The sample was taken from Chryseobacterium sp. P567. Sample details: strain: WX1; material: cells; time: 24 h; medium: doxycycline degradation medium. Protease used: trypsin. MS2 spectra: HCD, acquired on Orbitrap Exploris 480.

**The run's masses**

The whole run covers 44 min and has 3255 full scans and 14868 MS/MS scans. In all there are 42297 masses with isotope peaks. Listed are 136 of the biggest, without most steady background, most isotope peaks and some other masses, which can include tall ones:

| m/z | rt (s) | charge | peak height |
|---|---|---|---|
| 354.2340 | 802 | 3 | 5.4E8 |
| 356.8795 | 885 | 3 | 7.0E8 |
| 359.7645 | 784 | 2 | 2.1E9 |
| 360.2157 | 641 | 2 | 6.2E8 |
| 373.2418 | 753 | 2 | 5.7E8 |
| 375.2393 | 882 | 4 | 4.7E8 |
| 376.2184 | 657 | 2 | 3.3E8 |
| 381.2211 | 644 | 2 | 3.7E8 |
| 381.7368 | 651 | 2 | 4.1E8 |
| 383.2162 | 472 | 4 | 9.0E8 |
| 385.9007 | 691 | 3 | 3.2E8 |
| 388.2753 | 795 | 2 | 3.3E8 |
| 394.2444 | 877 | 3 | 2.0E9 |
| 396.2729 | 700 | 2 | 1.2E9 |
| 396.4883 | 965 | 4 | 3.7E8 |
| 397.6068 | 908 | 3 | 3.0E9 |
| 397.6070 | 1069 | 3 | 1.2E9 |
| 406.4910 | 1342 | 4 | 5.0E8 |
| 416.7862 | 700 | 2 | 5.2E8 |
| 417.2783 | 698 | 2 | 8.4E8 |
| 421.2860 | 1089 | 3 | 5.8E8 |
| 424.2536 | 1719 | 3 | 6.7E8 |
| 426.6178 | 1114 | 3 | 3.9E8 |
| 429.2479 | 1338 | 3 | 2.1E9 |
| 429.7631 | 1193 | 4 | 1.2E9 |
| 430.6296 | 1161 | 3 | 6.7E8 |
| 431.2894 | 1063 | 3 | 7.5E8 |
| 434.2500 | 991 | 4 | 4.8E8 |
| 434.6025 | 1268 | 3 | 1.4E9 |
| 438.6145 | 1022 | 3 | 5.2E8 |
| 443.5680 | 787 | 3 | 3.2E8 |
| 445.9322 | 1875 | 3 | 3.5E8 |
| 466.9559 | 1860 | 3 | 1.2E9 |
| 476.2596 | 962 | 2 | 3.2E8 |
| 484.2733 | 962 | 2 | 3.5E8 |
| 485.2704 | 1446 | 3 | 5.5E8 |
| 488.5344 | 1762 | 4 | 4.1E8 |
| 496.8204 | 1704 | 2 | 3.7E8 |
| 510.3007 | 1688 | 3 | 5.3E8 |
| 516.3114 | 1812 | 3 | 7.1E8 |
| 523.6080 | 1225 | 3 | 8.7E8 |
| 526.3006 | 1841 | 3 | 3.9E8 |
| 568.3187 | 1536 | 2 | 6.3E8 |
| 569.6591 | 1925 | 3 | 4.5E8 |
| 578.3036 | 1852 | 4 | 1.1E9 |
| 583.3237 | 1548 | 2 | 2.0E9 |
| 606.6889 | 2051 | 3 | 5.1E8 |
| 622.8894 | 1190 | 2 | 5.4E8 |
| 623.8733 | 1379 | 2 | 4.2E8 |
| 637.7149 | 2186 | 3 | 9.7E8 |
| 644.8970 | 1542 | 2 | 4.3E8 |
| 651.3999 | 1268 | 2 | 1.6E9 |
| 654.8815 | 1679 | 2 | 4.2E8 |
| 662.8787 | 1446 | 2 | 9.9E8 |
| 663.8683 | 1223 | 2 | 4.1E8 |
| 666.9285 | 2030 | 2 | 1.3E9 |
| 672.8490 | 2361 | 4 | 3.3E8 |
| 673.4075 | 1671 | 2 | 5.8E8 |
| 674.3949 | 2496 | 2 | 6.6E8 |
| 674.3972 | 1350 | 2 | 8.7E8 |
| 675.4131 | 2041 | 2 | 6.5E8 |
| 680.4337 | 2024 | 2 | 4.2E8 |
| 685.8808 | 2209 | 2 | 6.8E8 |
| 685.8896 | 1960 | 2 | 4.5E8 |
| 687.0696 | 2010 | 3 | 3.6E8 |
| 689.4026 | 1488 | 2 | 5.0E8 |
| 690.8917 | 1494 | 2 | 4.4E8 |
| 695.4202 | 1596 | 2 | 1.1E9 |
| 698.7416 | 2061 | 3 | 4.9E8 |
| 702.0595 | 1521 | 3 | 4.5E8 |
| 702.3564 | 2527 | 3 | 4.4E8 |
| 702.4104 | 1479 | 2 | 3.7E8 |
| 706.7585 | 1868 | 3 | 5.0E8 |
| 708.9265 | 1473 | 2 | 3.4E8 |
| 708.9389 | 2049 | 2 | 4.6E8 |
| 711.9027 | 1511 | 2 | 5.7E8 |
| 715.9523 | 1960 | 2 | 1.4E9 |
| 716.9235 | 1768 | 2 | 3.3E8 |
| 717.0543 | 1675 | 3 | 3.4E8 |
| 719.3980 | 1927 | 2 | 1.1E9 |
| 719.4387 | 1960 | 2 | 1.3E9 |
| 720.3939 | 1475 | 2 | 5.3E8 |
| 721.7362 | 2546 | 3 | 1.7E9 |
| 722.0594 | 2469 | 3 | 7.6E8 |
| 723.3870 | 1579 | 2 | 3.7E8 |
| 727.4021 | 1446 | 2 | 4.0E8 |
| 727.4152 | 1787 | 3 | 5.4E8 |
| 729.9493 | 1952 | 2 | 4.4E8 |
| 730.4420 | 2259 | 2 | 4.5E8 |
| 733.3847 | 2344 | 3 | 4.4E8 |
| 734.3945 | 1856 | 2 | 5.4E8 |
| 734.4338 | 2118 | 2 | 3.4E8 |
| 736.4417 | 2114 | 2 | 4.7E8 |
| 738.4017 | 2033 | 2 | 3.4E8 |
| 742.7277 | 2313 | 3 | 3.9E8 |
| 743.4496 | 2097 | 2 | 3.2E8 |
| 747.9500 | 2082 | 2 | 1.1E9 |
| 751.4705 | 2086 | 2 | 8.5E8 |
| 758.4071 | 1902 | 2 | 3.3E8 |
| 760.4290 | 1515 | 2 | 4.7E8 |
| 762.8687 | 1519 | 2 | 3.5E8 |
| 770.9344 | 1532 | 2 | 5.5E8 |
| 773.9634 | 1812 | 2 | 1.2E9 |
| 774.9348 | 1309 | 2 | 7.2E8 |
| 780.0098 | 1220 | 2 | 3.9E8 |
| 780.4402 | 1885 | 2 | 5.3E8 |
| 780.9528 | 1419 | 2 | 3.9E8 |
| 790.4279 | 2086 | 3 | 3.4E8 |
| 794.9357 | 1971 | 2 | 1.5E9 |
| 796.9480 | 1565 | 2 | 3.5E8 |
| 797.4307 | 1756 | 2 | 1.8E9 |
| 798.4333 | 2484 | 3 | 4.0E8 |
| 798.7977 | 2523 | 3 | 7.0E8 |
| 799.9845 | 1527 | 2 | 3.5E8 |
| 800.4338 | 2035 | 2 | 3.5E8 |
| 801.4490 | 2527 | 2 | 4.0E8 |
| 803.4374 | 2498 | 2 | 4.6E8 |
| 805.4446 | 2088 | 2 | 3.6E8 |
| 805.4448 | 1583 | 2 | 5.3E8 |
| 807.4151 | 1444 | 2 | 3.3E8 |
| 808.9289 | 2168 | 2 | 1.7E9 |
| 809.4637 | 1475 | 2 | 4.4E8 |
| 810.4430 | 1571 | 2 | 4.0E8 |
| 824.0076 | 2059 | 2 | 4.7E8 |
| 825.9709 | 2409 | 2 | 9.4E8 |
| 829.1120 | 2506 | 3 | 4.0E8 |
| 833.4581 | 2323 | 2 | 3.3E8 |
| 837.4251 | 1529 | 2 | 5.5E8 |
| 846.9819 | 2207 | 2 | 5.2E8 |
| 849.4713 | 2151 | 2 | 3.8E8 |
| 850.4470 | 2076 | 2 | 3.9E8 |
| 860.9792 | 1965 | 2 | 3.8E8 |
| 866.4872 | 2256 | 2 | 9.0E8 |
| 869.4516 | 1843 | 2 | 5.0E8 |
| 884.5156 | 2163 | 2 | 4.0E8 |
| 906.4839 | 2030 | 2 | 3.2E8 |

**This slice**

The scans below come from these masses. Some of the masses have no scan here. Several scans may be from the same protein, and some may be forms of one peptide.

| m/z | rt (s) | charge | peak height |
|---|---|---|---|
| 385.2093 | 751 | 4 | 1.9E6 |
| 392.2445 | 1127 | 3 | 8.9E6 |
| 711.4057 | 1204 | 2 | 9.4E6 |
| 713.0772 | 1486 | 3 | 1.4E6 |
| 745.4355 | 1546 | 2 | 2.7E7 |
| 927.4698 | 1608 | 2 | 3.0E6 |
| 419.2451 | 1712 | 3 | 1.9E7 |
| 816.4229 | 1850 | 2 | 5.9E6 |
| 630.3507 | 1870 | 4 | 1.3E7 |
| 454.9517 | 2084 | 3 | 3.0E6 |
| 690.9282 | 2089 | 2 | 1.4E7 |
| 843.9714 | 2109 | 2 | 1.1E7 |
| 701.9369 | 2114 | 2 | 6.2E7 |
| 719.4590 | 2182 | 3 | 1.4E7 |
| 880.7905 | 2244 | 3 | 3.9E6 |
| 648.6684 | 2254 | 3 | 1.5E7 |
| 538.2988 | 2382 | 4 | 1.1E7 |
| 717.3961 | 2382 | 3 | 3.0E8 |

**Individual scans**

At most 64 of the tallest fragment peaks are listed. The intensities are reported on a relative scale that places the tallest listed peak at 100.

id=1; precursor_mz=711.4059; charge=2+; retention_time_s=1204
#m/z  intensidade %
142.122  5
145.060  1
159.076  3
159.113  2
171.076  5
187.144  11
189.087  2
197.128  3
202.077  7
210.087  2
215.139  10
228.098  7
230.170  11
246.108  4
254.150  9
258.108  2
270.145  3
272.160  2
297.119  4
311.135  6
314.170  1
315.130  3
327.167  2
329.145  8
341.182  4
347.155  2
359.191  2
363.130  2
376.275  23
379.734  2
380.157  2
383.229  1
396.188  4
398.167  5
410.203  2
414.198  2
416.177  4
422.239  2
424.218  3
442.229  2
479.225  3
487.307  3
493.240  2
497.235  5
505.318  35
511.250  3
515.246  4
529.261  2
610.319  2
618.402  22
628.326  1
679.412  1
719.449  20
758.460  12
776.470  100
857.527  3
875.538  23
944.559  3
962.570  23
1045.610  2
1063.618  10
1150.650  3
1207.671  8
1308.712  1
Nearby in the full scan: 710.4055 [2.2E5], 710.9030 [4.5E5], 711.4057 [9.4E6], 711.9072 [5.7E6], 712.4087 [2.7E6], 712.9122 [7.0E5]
Marked peaks:
145.06,int. GS
159.08,int. TG
171.08,int. ST-H2O
187.14,a2
189.09,int. ST
197.13,b2-H2O
215.14,b2
228.10,int. TGS-H2O
230.17,cleaved tag
246.11,int. TGS
254.15,b3-H2O
272.16,b3
341.18,b4-H2O
347.16,int. TGST
359.19,b4
376.28,y1
442.23,b5-H2O
487.31,y2-H2O
505.32,y2
529.26,b6-H2O
618.40,y3
628.33,b7-H2O
719.45,y4
758.46,y5-H2O
776.47,y5
857.53,y6-H2O
875.54,y6
944.56,y7-H2O
962.57,y7
1045.61,y8-H2O
1063.62,y8
1150.65,y9
1207.67,y10
1308.71,y11
First choice: ITGSTSVGTIEK[TMT6plex] (99%)
From: DNA mismatch repair protein MutS (EU348_03770, A0A411DIY9, Chryseobacterium indologenes)

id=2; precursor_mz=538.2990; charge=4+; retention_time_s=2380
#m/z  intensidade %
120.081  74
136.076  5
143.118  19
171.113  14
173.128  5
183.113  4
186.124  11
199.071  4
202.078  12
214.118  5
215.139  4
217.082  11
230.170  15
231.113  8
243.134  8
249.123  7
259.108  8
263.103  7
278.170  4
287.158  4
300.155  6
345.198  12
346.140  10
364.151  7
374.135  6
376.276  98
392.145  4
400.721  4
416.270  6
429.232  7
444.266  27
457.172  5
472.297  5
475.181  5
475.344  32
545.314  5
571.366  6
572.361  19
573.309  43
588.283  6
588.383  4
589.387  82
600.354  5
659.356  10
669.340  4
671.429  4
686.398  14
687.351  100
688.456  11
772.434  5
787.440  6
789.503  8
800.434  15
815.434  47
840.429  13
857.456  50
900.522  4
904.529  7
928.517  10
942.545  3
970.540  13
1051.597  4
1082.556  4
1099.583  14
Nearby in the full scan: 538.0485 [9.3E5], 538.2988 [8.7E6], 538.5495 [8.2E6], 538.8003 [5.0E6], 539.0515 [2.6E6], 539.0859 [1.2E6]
Marked peaks:
120.08,immonium F
143.12,int. LG-CO
171.11,int. LG
186.12,int. VN-CO
199.07,int. DT-H2O
214.12,int. VN
215.14,int. LE-CO
217.08,int. DT
230.17,cleaved tag
243.13,int. LE
263.10,int. FD
300.16,int. GLE
345.20,b1
346.14,int. FDT-H2O
364.15,int. FDT
374.14,int. EFD-H2O
376.28,y1
392.15,int. EFD
416.27,a2
444.27,b2
475.34,y2
545.31,a3
572.36,y3-NH3
573.31,b3
589.39,y3
659.36,a4
669.34,b4-H2O
671.43,y4-NH3
687.35,b4
688.46,y4
789.50,y5
800.43,b5
840.43,b6-NH3
857.46,b6
904.53,y6
942.55,a7
970.54,b7
1051.60,y7
1082.56,b8-NH3
1099.58,b8
First choice: [TMT6plex]-DVENLGLEFDTVNVK[TMT6plex] (99%)
From: Large ribosomal subunit protein bL9 (rplI, A0A411DL22, Chryseobacterium indologenes)

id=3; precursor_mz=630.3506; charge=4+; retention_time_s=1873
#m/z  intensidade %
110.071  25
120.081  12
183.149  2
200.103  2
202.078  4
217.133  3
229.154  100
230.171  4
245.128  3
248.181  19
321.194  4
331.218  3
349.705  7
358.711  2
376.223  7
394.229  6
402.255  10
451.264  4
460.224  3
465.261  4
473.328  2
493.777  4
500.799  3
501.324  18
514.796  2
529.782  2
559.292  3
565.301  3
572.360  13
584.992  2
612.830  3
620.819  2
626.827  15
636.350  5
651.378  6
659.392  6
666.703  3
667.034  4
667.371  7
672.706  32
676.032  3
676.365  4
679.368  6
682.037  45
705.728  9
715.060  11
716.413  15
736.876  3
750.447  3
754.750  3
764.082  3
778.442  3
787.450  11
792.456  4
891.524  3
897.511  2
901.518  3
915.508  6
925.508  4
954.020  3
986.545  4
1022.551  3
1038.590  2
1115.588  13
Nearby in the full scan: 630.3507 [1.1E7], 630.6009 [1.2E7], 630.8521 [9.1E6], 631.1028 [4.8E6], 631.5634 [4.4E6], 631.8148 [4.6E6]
Marked peaks:
230.17,cleaved tag
529.78,y7-NH3++
651.38,y9++
First choice: [TMT6plex]-LATDAIDTAN[Deamidated]LIDIIENDK[TMT6plex] via the M+1 peak (30%); alternatively [TMT6plex]-LATDAIDTANLIDIIENDK[TMT6plex] via the M+2 peak (25%); alternatively [TMT6plex]-LATDAIDTANLIDIIEN[Deamidated]DK[TMT6plex] via the M+1 peak (5%); alternatively another sequence or form (40%)
From: Ring-cleaving dioxygenase (EG352_08585, A0AAD0YV30, Chryseobacterium indologenes), if the peptide is right

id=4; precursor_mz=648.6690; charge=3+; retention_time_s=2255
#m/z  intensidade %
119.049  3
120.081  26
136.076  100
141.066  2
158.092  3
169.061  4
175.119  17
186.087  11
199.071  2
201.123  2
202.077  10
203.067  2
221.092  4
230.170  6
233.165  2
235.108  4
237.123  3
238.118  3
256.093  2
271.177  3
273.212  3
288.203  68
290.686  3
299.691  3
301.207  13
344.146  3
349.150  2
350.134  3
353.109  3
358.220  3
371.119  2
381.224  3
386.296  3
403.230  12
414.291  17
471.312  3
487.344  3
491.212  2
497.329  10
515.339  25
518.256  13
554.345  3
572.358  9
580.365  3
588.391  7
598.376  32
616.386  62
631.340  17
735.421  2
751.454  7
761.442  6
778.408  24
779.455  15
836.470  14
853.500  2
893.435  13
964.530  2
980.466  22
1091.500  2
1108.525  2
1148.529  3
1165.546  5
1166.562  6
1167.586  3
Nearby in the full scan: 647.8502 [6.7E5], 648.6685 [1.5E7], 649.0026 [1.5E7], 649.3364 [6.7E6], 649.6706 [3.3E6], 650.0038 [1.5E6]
Marked peaks:
120.08,immonium F
136.08,immonium Y
158.09,y1-NH3
175.12,y1
186.09,int. GQ
203.07,int. SD
221.09,int. YG
230.17,cleaved tag
271.18,y2-NH3
273.21,a1
288.20,y2
301.21,b1
344.15,int. LDD
349.15,int. YGQ
350.13,int. SDF
386.30,a2
403.23,y3
414.29,b2
487.34,a3
491.21,int. DFLD
497.33,b3-H2O
515.34,b3
518.26,y4
588.39,a4
598.38,b4-H2O
616.39,b4
631.34,y5
751.45,a5
761.44,b5-H2O
778.41,y6
779.46,b5
836.47,b6
893.44,y7
964.53,b7
980.47,y8
1091.50,y9-NH3
1108.53,y9
1148.53,y10-NH3
1165.55,y10
First choice: [TMT6plex]-ALTTYGQSDFLDDIR (99%)
From: DNA mismatch repair protein MutS (EU348_03770, A0A411DIY9, Chryseobacterium indologenes)

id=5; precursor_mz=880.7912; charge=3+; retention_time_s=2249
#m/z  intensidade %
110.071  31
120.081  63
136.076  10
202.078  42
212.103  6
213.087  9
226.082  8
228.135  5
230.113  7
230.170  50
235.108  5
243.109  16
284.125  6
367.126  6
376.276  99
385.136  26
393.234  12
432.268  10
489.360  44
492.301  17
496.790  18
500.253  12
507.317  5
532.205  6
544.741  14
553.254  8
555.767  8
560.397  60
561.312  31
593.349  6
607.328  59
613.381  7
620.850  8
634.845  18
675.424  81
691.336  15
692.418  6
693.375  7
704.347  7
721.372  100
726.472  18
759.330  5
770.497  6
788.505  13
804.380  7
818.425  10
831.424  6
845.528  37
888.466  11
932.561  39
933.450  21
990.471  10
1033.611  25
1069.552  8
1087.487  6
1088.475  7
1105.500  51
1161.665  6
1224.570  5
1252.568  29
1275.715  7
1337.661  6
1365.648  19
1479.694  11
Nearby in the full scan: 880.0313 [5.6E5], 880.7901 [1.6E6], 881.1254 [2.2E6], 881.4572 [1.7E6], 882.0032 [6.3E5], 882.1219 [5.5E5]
Marked peaks:
120.08,immonium F
136.08,immonium Y
212.10,int. NP
213.09,int. PN[Deamidated]
228.14,int. LN
230.11,int. QT
230.17,cleaved tag
243.11,int. NQ
376.28,y1
385.14,int. PN[Deamidated]GD
393.23,b1
489.36,y2
492.30,b2
532.21,int. PN[Deamidated]GDF
560.40,y3
607.33,b3
675.42,y4
693.38,a4
704.35,b4-NH3
721.37,b4
770.50,y5-H2O
788.51,y5
818.43,b5
845.53,y6
932.56,y7
933.45,b6
990.47,b7
1033.61,y8
1087.49,b8-H2O
1088.48,b8-NH3
1105.50,b8
1161.67,y9
1224.57,a9
1252.57,b9
1275.72,y10
1337.66,a10
1365.65,b10
1479.69,b11
First choice: [TMT6plex]-YVDNPN[Deamidated]GDFLNQTSGIDAIK[TMT6plex] (99%)
From: HmuY protein (EU348_08885, A0A411DLP6, Chryseobacterium indologenes)

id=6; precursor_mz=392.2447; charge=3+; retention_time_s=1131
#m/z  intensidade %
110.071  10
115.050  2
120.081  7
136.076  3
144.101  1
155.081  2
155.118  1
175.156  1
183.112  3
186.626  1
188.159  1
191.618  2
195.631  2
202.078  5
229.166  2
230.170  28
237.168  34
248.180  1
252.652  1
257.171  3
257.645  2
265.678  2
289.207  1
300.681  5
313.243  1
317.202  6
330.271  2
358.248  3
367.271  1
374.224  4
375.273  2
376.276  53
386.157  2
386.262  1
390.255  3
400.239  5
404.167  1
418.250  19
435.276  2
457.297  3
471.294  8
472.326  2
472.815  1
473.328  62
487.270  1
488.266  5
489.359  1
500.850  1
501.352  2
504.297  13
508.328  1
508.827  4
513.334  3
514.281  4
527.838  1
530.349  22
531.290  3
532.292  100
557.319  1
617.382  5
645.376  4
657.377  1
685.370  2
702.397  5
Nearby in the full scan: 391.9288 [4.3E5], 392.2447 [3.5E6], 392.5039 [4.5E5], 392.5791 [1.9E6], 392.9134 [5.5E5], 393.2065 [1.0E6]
Marked peaks:
155.08,int. GP
230.17,cleaved tag
237.17,y2++
265.68,y3++
289.21,a1
317.20,b1
376.28,y1
390.26,a2
400.24,b2-H2O
418.25,b2
473.33,y2
504.30,a3
514.28,b3-H2O
530.35,y3
532.29,b3
617.38,a4
645.38,b4
685.37,b5-NH3
702.40,b5
First choice: [TMT6plex]-STNLGPK[TMT6plex] (98%)
From: MarR family transcriptional regulator (AOB46_11060, A0A0N0ZWX0, Chryseobacterium indologenes)

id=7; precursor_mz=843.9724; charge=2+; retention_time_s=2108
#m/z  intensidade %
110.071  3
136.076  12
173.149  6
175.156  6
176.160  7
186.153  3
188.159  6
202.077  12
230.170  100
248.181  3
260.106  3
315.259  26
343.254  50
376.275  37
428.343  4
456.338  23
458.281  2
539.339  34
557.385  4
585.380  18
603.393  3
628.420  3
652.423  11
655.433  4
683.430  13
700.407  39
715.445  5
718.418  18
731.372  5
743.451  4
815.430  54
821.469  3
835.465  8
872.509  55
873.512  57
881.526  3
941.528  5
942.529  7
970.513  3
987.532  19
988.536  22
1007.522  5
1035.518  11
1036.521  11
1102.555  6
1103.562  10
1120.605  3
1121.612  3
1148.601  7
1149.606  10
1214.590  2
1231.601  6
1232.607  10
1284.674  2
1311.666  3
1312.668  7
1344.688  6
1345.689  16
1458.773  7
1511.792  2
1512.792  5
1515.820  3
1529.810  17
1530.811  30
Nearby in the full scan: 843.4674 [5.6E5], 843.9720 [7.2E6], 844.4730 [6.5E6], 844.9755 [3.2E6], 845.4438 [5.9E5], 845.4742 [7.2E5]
Marked peaks:
136.08,immonium Y
230.17,cleaved tag
315.26,a1
343.25,b1
376.28,y1
428.34,a2
456.34,b2
539.34,y2
557.39,a3
585.38,b3
652.42,y3
700.41,b4
815.43,b5
835.47,p-NH3++
872.51,y5
873.51,y5 13C
970.51,y6-NH3
987.53,y6
988.54,y6 13C
1007.52,a7
1035.52,b7
1036.52,b7 13C
1102.56,y7
1120.61,a8
1121.61,a8 13C
1148.60,b8
1231.60,y8
1311.67,b9
1344.69,y9
First choice: [TMT6plex]-LLEDN[Deamidated]GYIYK[TMT6plex] (99%)
From: MarR family transcriptional regulator (AOB46_11060, A0A0N0ZWX0, Chryseobacterium indologenes)

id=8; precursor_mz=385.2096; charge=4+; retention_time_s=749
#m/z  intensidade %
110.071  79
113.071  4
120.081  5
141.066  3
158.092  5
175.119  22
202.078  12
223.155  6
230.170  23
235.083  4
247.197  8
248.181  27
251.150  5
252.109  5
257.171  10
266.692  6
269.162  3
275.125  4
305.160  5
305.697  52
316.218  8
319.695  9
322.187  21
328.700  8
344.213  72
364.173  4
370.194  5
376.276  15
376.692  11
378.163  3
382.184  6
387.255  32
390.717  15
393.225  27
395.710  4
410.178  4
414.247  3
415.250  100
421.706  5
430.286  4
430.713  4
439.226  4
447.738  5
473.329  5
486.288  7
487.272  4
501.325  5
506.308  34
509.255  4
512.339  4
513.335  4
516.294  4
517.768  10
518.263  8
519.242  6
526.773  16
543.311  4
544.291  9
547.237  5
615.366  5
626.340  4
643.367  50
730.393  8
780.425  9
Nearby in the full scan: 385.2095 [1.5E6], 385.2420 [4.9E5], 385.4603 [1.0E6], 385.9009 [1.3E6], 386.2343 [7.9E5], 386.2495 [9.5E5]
Marked peaks:
110.07,immonium H
120.08,immonium F
158.09,y1-NH3
175.12,y1
223.16,int. HI-CO
230.17,cleaved tag
251.15,int. HI
252.11,int. NH
275.13,int. HH
305.16,y2-NH3
316.22,a1
322.19,y2
344.21,b1
387.26,a2
390.72,y6++
393.23,y3
410.18,int. GTNH
415.25,b2
439.23,b7-H2O++
447.74,y7++
486.29,b3
506.31,y4
517.77,y9-H2O++
518.26,y9-NH3++
526.77,y9++
543.31,b4
626.34,b5-H2O
643.37,y5
780.43,y6
First choice: [TMT6plex]-NAAGTNHHIAFR (99%)
From: Ring-cleaving dioxygenase (EG352_08585, A0AAD0YV30, Chryseobacterium indologenes)

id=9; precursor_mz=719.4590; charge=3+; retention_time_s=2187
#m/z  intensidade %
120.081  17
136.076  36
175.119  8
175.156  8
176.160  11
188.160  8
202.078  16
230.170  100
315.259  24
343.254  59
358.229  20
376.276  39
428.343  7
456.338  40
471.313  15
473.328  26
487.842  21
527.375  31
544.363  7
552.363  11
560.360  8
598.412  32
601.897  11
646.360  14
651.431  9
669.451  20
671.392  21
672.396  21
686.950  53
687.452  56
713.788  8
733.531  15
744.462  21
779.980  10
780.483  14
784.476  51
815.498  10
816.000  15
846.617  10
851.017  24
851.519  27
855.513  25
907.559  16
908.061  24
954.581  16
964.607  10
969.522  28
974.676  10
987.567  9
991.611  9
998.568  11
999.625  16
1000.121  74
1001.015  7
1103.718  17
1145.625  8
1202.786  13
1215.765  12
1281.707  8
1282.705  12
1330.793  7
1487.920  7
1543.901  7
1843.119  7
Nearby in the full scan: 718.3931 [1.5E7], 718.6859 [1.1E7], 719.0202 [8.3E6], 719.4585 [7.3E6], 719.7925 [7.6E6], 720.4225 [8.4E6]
Marked peaks:
230.17,cleaved tag
315.26,a1
343.25,b1
376.28,y1
428.34,a2
456.34,b2
487.84,y4++
527.38,b3
552.36,y5++
598.41,b4
601.90,y6++
651.43,y7++
669.45,b5
686.95,y8++
687.45,y8++ 13C
713.79,p-NH3+++
733.53,y2
744.46,y9++
779.98,y10++
780.48,y10++ 13C
784.48,b6
815.50,y11++
816.00,y11++ 13C
846.62,y3
851.02,y12++
851.52,y12++ 13C
855.51,b7
907.56,y13++
908.06,y13++ 13C
954.58,b8
974.68,y4
1103.72,y5
1202.79,y6
1487.92,y9
First choice: [TMT6plex]-LIAAAN[Deamidated]AVVEQLK[TMT6plex]K[TMT6plex] (99%)
From: Large ribosomal subunit protein bL9 (rplI, A0A411DL22, Chryseobacterium indologenes)

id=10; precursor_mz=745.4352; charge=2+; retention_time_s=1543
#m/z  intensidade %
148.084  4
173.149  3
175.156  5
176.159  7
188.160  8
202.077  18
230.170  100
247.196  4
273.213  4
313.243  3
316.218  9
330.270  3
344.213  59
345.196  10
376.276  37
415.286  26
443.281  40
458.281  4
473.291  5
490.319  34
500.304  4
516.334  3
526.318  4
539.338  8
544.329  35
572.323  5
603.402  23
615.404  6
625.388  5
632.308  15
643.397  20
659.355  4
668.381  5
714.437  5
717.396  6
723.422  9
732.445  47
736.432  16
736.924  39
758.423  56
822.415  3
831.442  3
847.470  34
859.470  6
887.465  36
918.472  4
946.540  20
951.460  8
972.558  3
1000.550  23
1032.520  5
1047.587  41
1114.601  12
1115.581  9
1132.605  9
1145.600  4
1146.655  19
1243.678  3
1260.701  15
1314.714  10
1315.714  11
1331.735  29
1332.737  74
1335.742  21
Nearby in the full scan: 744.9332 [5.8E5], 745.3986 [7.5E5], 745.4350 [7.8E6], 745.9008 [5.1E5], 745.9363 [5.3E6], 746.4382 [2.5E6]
Marked peaks:
230.17,cleaved tag
316.22,a1
344.21,b1
376.28,y1
415.29,a2
443.28,b2
473.29,y2-NH3
490.32,y2
516.33,a3
526.32,b3-H2O
544.33,b3
603.40,y3
615.40,a4
625.39,b4-H2O
643.40,b4
714.44,y4-H2O
732.45,y4
736.43,p-H2O++
736.92,p-NH3++
758.42,b5
847.47,y5
859.47,a6
887.47,b6
946.54,y6
972.56,a7
1000.55,b7
1047.59,y7
1114.60,b8
1146.66,y8
First choice: [TMT6plex]-NVTVDEINK[TMT6plex] (99%)
From: LPS-assembly protein LptD (EU348_12510, A0A411DNL7, Chryseobacterium indologenes)

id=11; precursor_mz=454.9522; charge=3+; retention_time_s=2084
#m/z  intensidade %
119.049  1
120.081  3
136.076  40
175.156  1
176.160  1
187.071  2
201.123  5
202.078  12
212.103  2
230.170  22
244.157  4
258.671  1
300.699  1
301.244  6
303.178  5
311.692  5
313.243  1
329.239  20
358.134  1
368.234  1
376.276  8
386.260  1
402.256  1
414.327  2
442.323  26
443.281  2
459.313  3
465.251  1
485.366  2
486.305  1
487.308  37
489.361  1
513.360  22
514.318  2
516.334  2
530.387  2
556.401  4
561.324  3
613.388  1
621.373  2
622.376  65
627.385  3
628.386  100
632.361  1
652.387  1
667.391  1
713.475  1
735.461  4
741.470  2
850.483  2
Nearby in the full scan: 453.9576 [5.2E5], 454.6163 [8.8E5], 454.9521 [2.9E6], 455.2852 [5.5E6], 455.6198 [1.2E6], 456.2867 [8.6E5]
Marked peaks:
136.08,immonium Y
187.07,int. AD
230.17,cleaved tag
301.24,a1
303.18,y3-NH3++
311.69,y3++
329.24,b1
368.23,y4++
376.28,y1
414.33,a2
442.32,b2
459.31,y2
485.37,a3
513.36,b3
622.38,y3
628.39,b4
713.48,a5
735.46,y4
741.47,b5
850.48,y5
First choice: [TMT6plex]-VLADIYT[Dehydrated]K[TMT6plex] (90%)
From: LPS-assembly protein LptD (EU348_12510, A0A411DNL7, Chryseobacterium indologenes)

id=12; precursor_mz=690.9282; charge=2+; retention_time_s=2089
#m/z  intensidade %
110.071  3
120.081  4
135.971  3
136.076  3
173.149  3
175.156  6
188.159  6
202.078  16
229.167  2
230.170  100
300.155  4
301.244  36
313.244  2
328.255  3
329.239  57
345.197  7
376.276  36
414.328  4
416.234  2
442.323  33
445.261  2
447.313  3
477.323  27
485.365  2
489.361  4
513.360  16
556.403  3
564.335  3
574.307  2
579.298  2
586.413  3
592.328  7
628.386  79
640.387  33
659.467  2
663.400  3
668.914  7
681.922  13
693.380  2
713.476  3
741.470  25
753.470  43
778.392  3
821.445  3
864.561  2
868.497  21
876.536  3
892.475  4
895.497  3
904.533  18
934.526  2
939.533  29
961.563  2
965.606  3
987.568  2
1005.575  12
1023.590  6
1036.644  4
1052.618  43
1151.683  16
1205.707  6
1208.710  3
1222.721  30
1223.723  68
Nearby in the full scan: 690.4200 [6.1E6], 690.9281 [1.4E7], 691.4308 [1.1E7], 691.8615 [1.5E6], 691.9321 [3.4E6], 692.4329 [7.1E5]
Against scan 11, this peptide measures about 18.01 Da heavier. Shared peaks include scan 11's b1, b2, b3, b4, b5 and y1. Shifted by that mass: that scan's y2 to 477.32, y3 to 640.39, y4 to 753.47, y5 to 868.50.
Marked peaks:
136.08,immonium Y
230.17,cleaved tag
300.16,int. LAD
301.24,a1
329.24,b1
376.28,y1
414.33,a2
442.32,b2
477.32,y2
485.37,a3
513.36,b3
628.39,b4
640.39,y3
681.92,p-H2O++
713.48,a5
741.47,b5
753.47,y4
868.50,y5
876.54,a6
904.53,b6
939.53,y6
987.57,b7-H2O
1005.58,b7
1052.62,y7
First choice: [TMT6plex]-VLADIYTK[TMT6plex] (99%)
From: LPS-assembly protein LptD (EU348_12510, A0A411DNL7, Chryseobacterium indologenes)

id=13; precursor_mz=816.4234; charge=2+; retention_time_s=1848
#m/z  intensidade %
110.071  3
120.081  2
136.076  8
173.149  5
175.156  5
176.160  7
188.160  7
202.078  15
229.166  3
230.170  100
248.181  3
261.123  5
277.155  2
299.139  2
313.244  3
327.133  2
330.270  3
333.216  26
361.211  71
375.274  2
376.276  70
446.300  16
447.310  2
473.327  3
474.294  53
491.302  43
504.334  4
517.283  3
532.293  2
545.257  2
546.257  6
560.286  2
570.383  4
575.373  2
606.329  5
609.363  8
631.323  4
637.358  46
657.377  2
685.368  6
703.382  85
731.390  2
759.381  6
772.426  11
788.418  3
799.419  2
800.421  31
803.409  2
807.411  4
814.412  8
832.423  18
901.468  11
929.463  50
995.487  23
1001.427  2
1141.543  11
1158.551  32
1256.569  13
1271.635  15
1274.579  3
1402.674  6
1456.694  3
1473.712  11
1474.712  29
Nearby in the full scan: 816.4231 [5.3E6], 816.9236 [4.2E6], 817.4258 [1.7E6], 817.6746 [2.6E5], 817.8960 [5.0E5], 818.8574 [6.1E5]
Marked peaks:
136.08,immonium Y
230.17,cleaved tag
277.16,int. IY
299.14,int. YY-CO
327.13,int. YY
333.22,a1
361.21,b1
376.28,y1
446.30,a2
474.29,b2
491.30,y2
606.33,y3
609.36,a3
637.36,b3
685.37,y4-H2O
703.38,y4
772.43,a4
800.42,b4
807.41,p-H2O++
814.41,y5-H2O
832.42,y5
901.47,a5
929.46,b5
995.49,y6
1141.54,b7
1158.55,y7
1256.57,b8
1271.64,y8
First choice: [TMT6plex]-MIYYEPDDK[TMT6plex] (99%)
From: Carboxypeptidase Q (EG352_01600, A0AAD1DTS3, Chryseobacterium indologenes)

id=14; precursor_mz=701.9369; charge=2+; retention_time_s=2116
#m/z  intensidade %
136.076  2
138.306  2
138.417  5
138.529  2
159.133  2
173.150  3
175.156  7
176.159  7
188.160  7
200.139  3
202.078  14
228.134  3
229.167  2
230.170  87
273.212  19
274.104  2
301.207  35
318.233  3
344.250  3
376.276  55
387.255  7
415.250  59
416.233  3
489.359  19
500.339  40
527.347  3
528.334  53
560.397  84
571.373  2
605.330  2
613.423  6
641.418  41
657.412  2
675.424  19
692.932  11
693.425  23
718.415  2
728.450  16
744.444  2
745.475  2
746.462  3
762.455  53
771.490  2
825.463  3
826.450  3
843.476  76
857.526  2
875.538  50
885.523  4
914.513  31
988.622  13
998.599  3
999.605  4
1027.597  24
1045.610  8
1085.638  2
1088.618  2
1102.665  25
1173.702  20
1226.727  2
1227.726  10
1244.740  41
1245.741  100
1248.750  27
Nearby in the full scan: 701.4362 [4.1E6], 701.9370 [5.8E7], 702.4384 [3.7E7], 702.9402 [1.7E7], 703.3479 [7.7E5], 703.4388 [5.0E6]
Marked peaks:
200.14,int. NI-CO
228.13,int. NI
230.17,cleaved tag
273.21,a1
274.10,int. SDA
301.21,b1
376.28,y1
387.26,a2
415.25,b2
489.36,y2
500.34,a3
528.33,b3
560.40,y3
613.42,a4
641.42,b4
657.41,y4-H2O
675.42,y4
692.93,p-H2O++
693.43,p-NH3++
728.45,b5
744.44,y5-H2O
762.46,y5
825.46,b6-H2O
826.45,b6-NH3
843.48,b6
857.53,y6-H2O
875.54,y6
914.51,b7
988.62,y7
999.61,a8
1027.60,b8
1085.64,y8-NH3
1102.67,y8
First choice: [TMT6plex]-ANILSDALK[TMT6plex] (99%)
From: LPS-assembly protein LptD (EU348_12510, A0A411DNL7, Chryseobacterium indologenes)

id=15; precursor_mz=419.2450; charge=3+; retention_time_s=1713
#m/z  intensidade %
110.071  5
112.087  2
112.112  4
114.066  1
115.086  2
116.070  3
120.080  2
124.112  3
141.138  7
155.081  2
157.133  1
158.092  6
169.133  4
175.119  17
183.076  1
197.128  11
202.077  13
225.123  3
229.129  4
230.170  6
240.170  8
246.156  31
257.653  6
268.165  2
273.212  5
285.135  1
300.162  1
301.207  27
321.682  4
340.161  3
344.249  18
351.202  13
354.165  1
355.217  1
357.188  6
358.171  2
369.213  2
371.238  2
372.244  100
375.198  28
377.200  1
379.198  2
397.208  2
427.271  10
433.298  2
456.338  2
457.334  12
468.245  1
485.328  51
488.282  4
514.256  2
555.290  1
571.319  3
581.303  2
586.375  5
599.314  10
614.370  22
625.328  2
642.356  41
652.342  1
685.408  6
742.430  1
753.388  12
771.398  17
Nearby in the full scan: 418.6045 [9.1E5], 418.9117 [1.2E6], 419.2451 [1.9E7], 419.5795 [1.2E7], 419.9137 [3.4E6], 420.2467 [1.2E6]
Marked peaks:
112.09,immonium R-NH3
155.08,int. AT[Dehydrated]
158.09,y1-NH3
169.13,int. T[Dehydrated]L-CO
175.12,y1
197.13,int. T[Dehydrated]L
229.13,y2-NH3
230.17,cleaved tag
246.16,y2
268.17,int. AT[Dehydrated]L
273.21,a1
301.21,b1
321.68,y6++
344.25,a2
357.19,y3-H2O
358.17,y3-NH3
372.24,b2
375.20,y3
377.20,y7-H2O++
397.21,int. LEAT[Dehydrated]
457.33,a3
485.33,b3
488.28,y4
571.32,y5
586.38,a4
614.37,b4
625.33,y6-NH3
642.36,y6
685.41,b5
753.39,y7-H2O
771.40,y7
First choice: [TMT6plex]-AALEAT[Dehydrated]LEAR (90%)
From: Large ribosomal subunit protein bL9 (rplI, A0A411DL22, Chryseobacterium indologenes)

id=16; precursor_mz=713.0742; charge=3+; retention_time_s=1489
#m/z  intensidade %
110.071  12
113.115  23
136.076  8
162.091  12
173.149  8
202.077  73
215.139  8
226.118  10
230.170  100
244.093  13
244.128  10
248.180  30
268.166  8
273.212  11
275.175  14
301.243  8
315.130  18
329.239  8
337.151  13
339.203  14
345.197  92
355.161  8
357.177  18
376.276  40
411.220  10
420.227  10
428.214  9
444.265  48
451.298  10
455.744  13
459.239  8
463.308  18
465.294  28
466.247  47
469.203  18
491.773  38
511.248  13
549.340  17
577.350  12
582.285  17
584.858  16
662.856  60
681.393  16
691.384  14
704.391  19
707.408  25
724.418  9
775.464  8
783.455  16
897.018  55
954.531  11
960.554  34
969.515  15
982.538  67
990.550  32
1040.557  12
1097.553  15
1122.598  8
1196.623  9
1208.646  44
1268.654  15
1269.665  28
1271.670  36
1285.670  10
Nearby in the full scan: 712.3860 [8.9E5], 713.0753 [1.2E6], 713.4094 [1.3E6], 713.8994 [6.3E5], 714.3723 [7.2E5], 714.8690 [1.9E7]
Marked peaks: none
First choice: unidentified

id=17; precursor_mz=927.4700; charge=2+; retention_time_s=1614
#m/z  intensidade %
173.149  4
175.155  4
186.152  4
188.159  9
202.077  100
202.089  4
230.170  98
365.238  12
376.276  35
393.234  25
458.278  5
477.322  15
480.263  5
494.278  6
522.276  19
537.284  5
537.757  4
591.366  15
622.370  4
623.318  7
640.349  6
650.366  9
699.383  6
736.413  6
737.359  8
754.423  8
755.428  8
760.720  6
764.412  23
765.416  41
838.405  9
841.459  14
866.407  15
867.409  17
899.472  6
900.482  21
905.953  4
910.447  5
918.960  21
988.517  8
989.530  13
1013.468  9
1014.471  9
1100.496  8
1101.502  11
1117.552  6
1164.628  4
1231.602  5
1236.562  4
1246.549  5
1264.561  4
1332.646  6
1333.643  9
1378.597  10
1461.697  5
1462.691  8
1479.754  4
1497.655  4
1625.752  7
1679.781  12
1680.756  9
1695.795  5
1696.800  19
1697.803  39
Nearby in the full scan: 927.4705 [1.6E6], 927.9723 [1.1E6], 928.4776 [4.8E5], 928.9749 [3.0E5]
Marked peaks:
230.17,cleaved tag
365.24,a1
376.28,y1
393.23,b1
477.32,y2
494.28,a2
522.28,b2
591.37,y3
623.32,b3
736.41,y4-H2O
737.36,b4
754.42,y4
838.41,a5
841.46,y5
866.41,b5
867.41,b5 13C
918.96,p-NH3++
988.52,y6
1013.47,b6
1014.47,b6 13C
1100.50,b7
1117.55,y7
1231.60,y8
1246.55,b8-NH3
1332.65,y9
1333.64,y9 13C
1461.70,y10
1462.69,y10 13C
First choice: [TMT6plex]-YETNEFSYNTK[TMT6plex] (99%)
From: LPS-assembly protein LptD (EU348_12510, A0A411DNL7, Chryseobacterium indologenes)

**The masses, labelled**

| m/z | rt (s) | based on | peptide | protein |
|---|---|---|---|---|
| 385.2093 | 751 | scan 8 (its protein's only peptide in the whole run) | [TMT6plex]-NAAGTNHHIAFR | Ring-cleaving dioxygenase (A0AAD0YV30) (rests on one peptide) |
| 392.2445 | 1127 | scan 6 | [TMT6plex]-STNLGPK[TMT6plex] | MarR family transcriptional regulator (A0A0N0ZWX0) |
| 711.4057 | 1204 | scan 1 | ITGSTSVGTIEK[TMT6plex] | DNA mismatch repair protein MutS (A0A411DIY9) |
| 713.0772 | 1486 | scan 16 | not assigned | - |
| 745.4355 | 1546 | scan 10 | [TMT6plex]-NVTVDEINK[TMT6plex] | LPS-assembly protein LptD (A0A411DNL7) |
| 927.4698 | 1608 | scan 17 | [TMT6plex]-YETNEFSYNTK[TMT6plex] | LPS-assembly protein LptD (A0A411DNL7) |
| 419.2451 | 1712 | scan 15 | [TMT6plex]-AALEAT[Dehydrated]LEAR | rplI |
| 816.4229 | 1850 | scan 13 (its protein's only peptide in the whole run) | [TMT6plex]-MIYYEPDDK[TMT6plex] | Carboxypeptidase Q (A0AAD1DTS3) (rests on one peptide) |
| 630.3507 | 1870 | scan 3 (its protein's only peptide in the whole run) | [TMT6plex]-LATDAIDTAN[Deamidated]LIDIIENDK[TMT6plex] via the M+1 peak (only a guess) | Ring-cleaving dioxygenase (A0AAD0YV30), if the peptide is right (rests on one peptide) |
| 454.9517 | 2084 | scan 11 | [TMT6plex]-VLADIYT[Dehydrated]K[TMT6plex] | LPS-assembly protein LptD (A0A411DNL7) |
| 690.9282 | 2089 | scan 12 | [TMT6plex]-VLADIYTK[TMT6plex] | LPS-assembly protein LptD (A0A411DNL7) |
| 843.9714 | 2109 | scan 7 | [TMT6plex]-LLEDN[Deamidated]GYIYK[TMT6plex] | MarR family transcriptional regulator (A0A0N0ZWX0) |
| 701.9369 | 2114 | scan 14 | [TMT6plex]-ANILSDALK[TMT6plex] | LPS-assembly protein LptD (A0A411DNL7) |
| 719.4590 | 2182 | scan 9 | [TMT6plex]-LIAAAN[Deamidated]AVVEQLK[TMT6plex]K[TMT6plex] | rplI |
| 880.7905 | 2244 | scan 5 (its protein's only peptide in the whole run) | [TMT6plex]-YVDNPN[Deamidated]GDFLNQTSGIDAIK[TMT6plex] | HmuY protein (A0A411DLP6) (rests on one peptide) |
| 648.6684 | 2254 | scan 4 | [TMT6plex]-ALTTYGQSDFLDDIR | DNA mismatch repair protein MutS (A0A411DIY9) |
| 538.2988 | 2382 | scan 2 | [TMT6plex]-DVENLGLEFDTVNVK[TMT6plex] | rplI |
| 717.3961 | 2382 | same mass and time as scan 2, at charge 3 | [TMT6plex]-DVENLGLEFDTVNVK[TMT6plex] | rplI |

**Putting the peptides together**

- Scans 1 and 4: 2 peptides of DNA mismatch repair protein MutS (EU348_03770, A0A411DIY9, Chryseobacterium indologenes). These scans cover residues 174-188 and 679-690 of its 715 residues.
- Scans 2, 9 and 15: 3 peptides of Large ribosomal subunit protein bL9 (rplI, A0A411DL22, Chryseobacterium indologenes). These scans cover residues 8-22, 45-54 and 61-74 of its 165 residues.
- Scans 6 and 7: 2 peptides of MarR family transcriptional regulator (AOB46_11060, A0A0N0ZWX0, Chryseobacterium indologenes). These scans cover residues 54-60 and 74-83 of its 150 residues.
- Scans 10, 11, 12, 14 and 17: 4 peptides of LPS-assembly protein LptD (EU348_12510, A0A411DNL7, Chryseobacterium indologenes). These scans cover residues 126-136, 273-280, 510-518 and 840-848 of its 861 residues.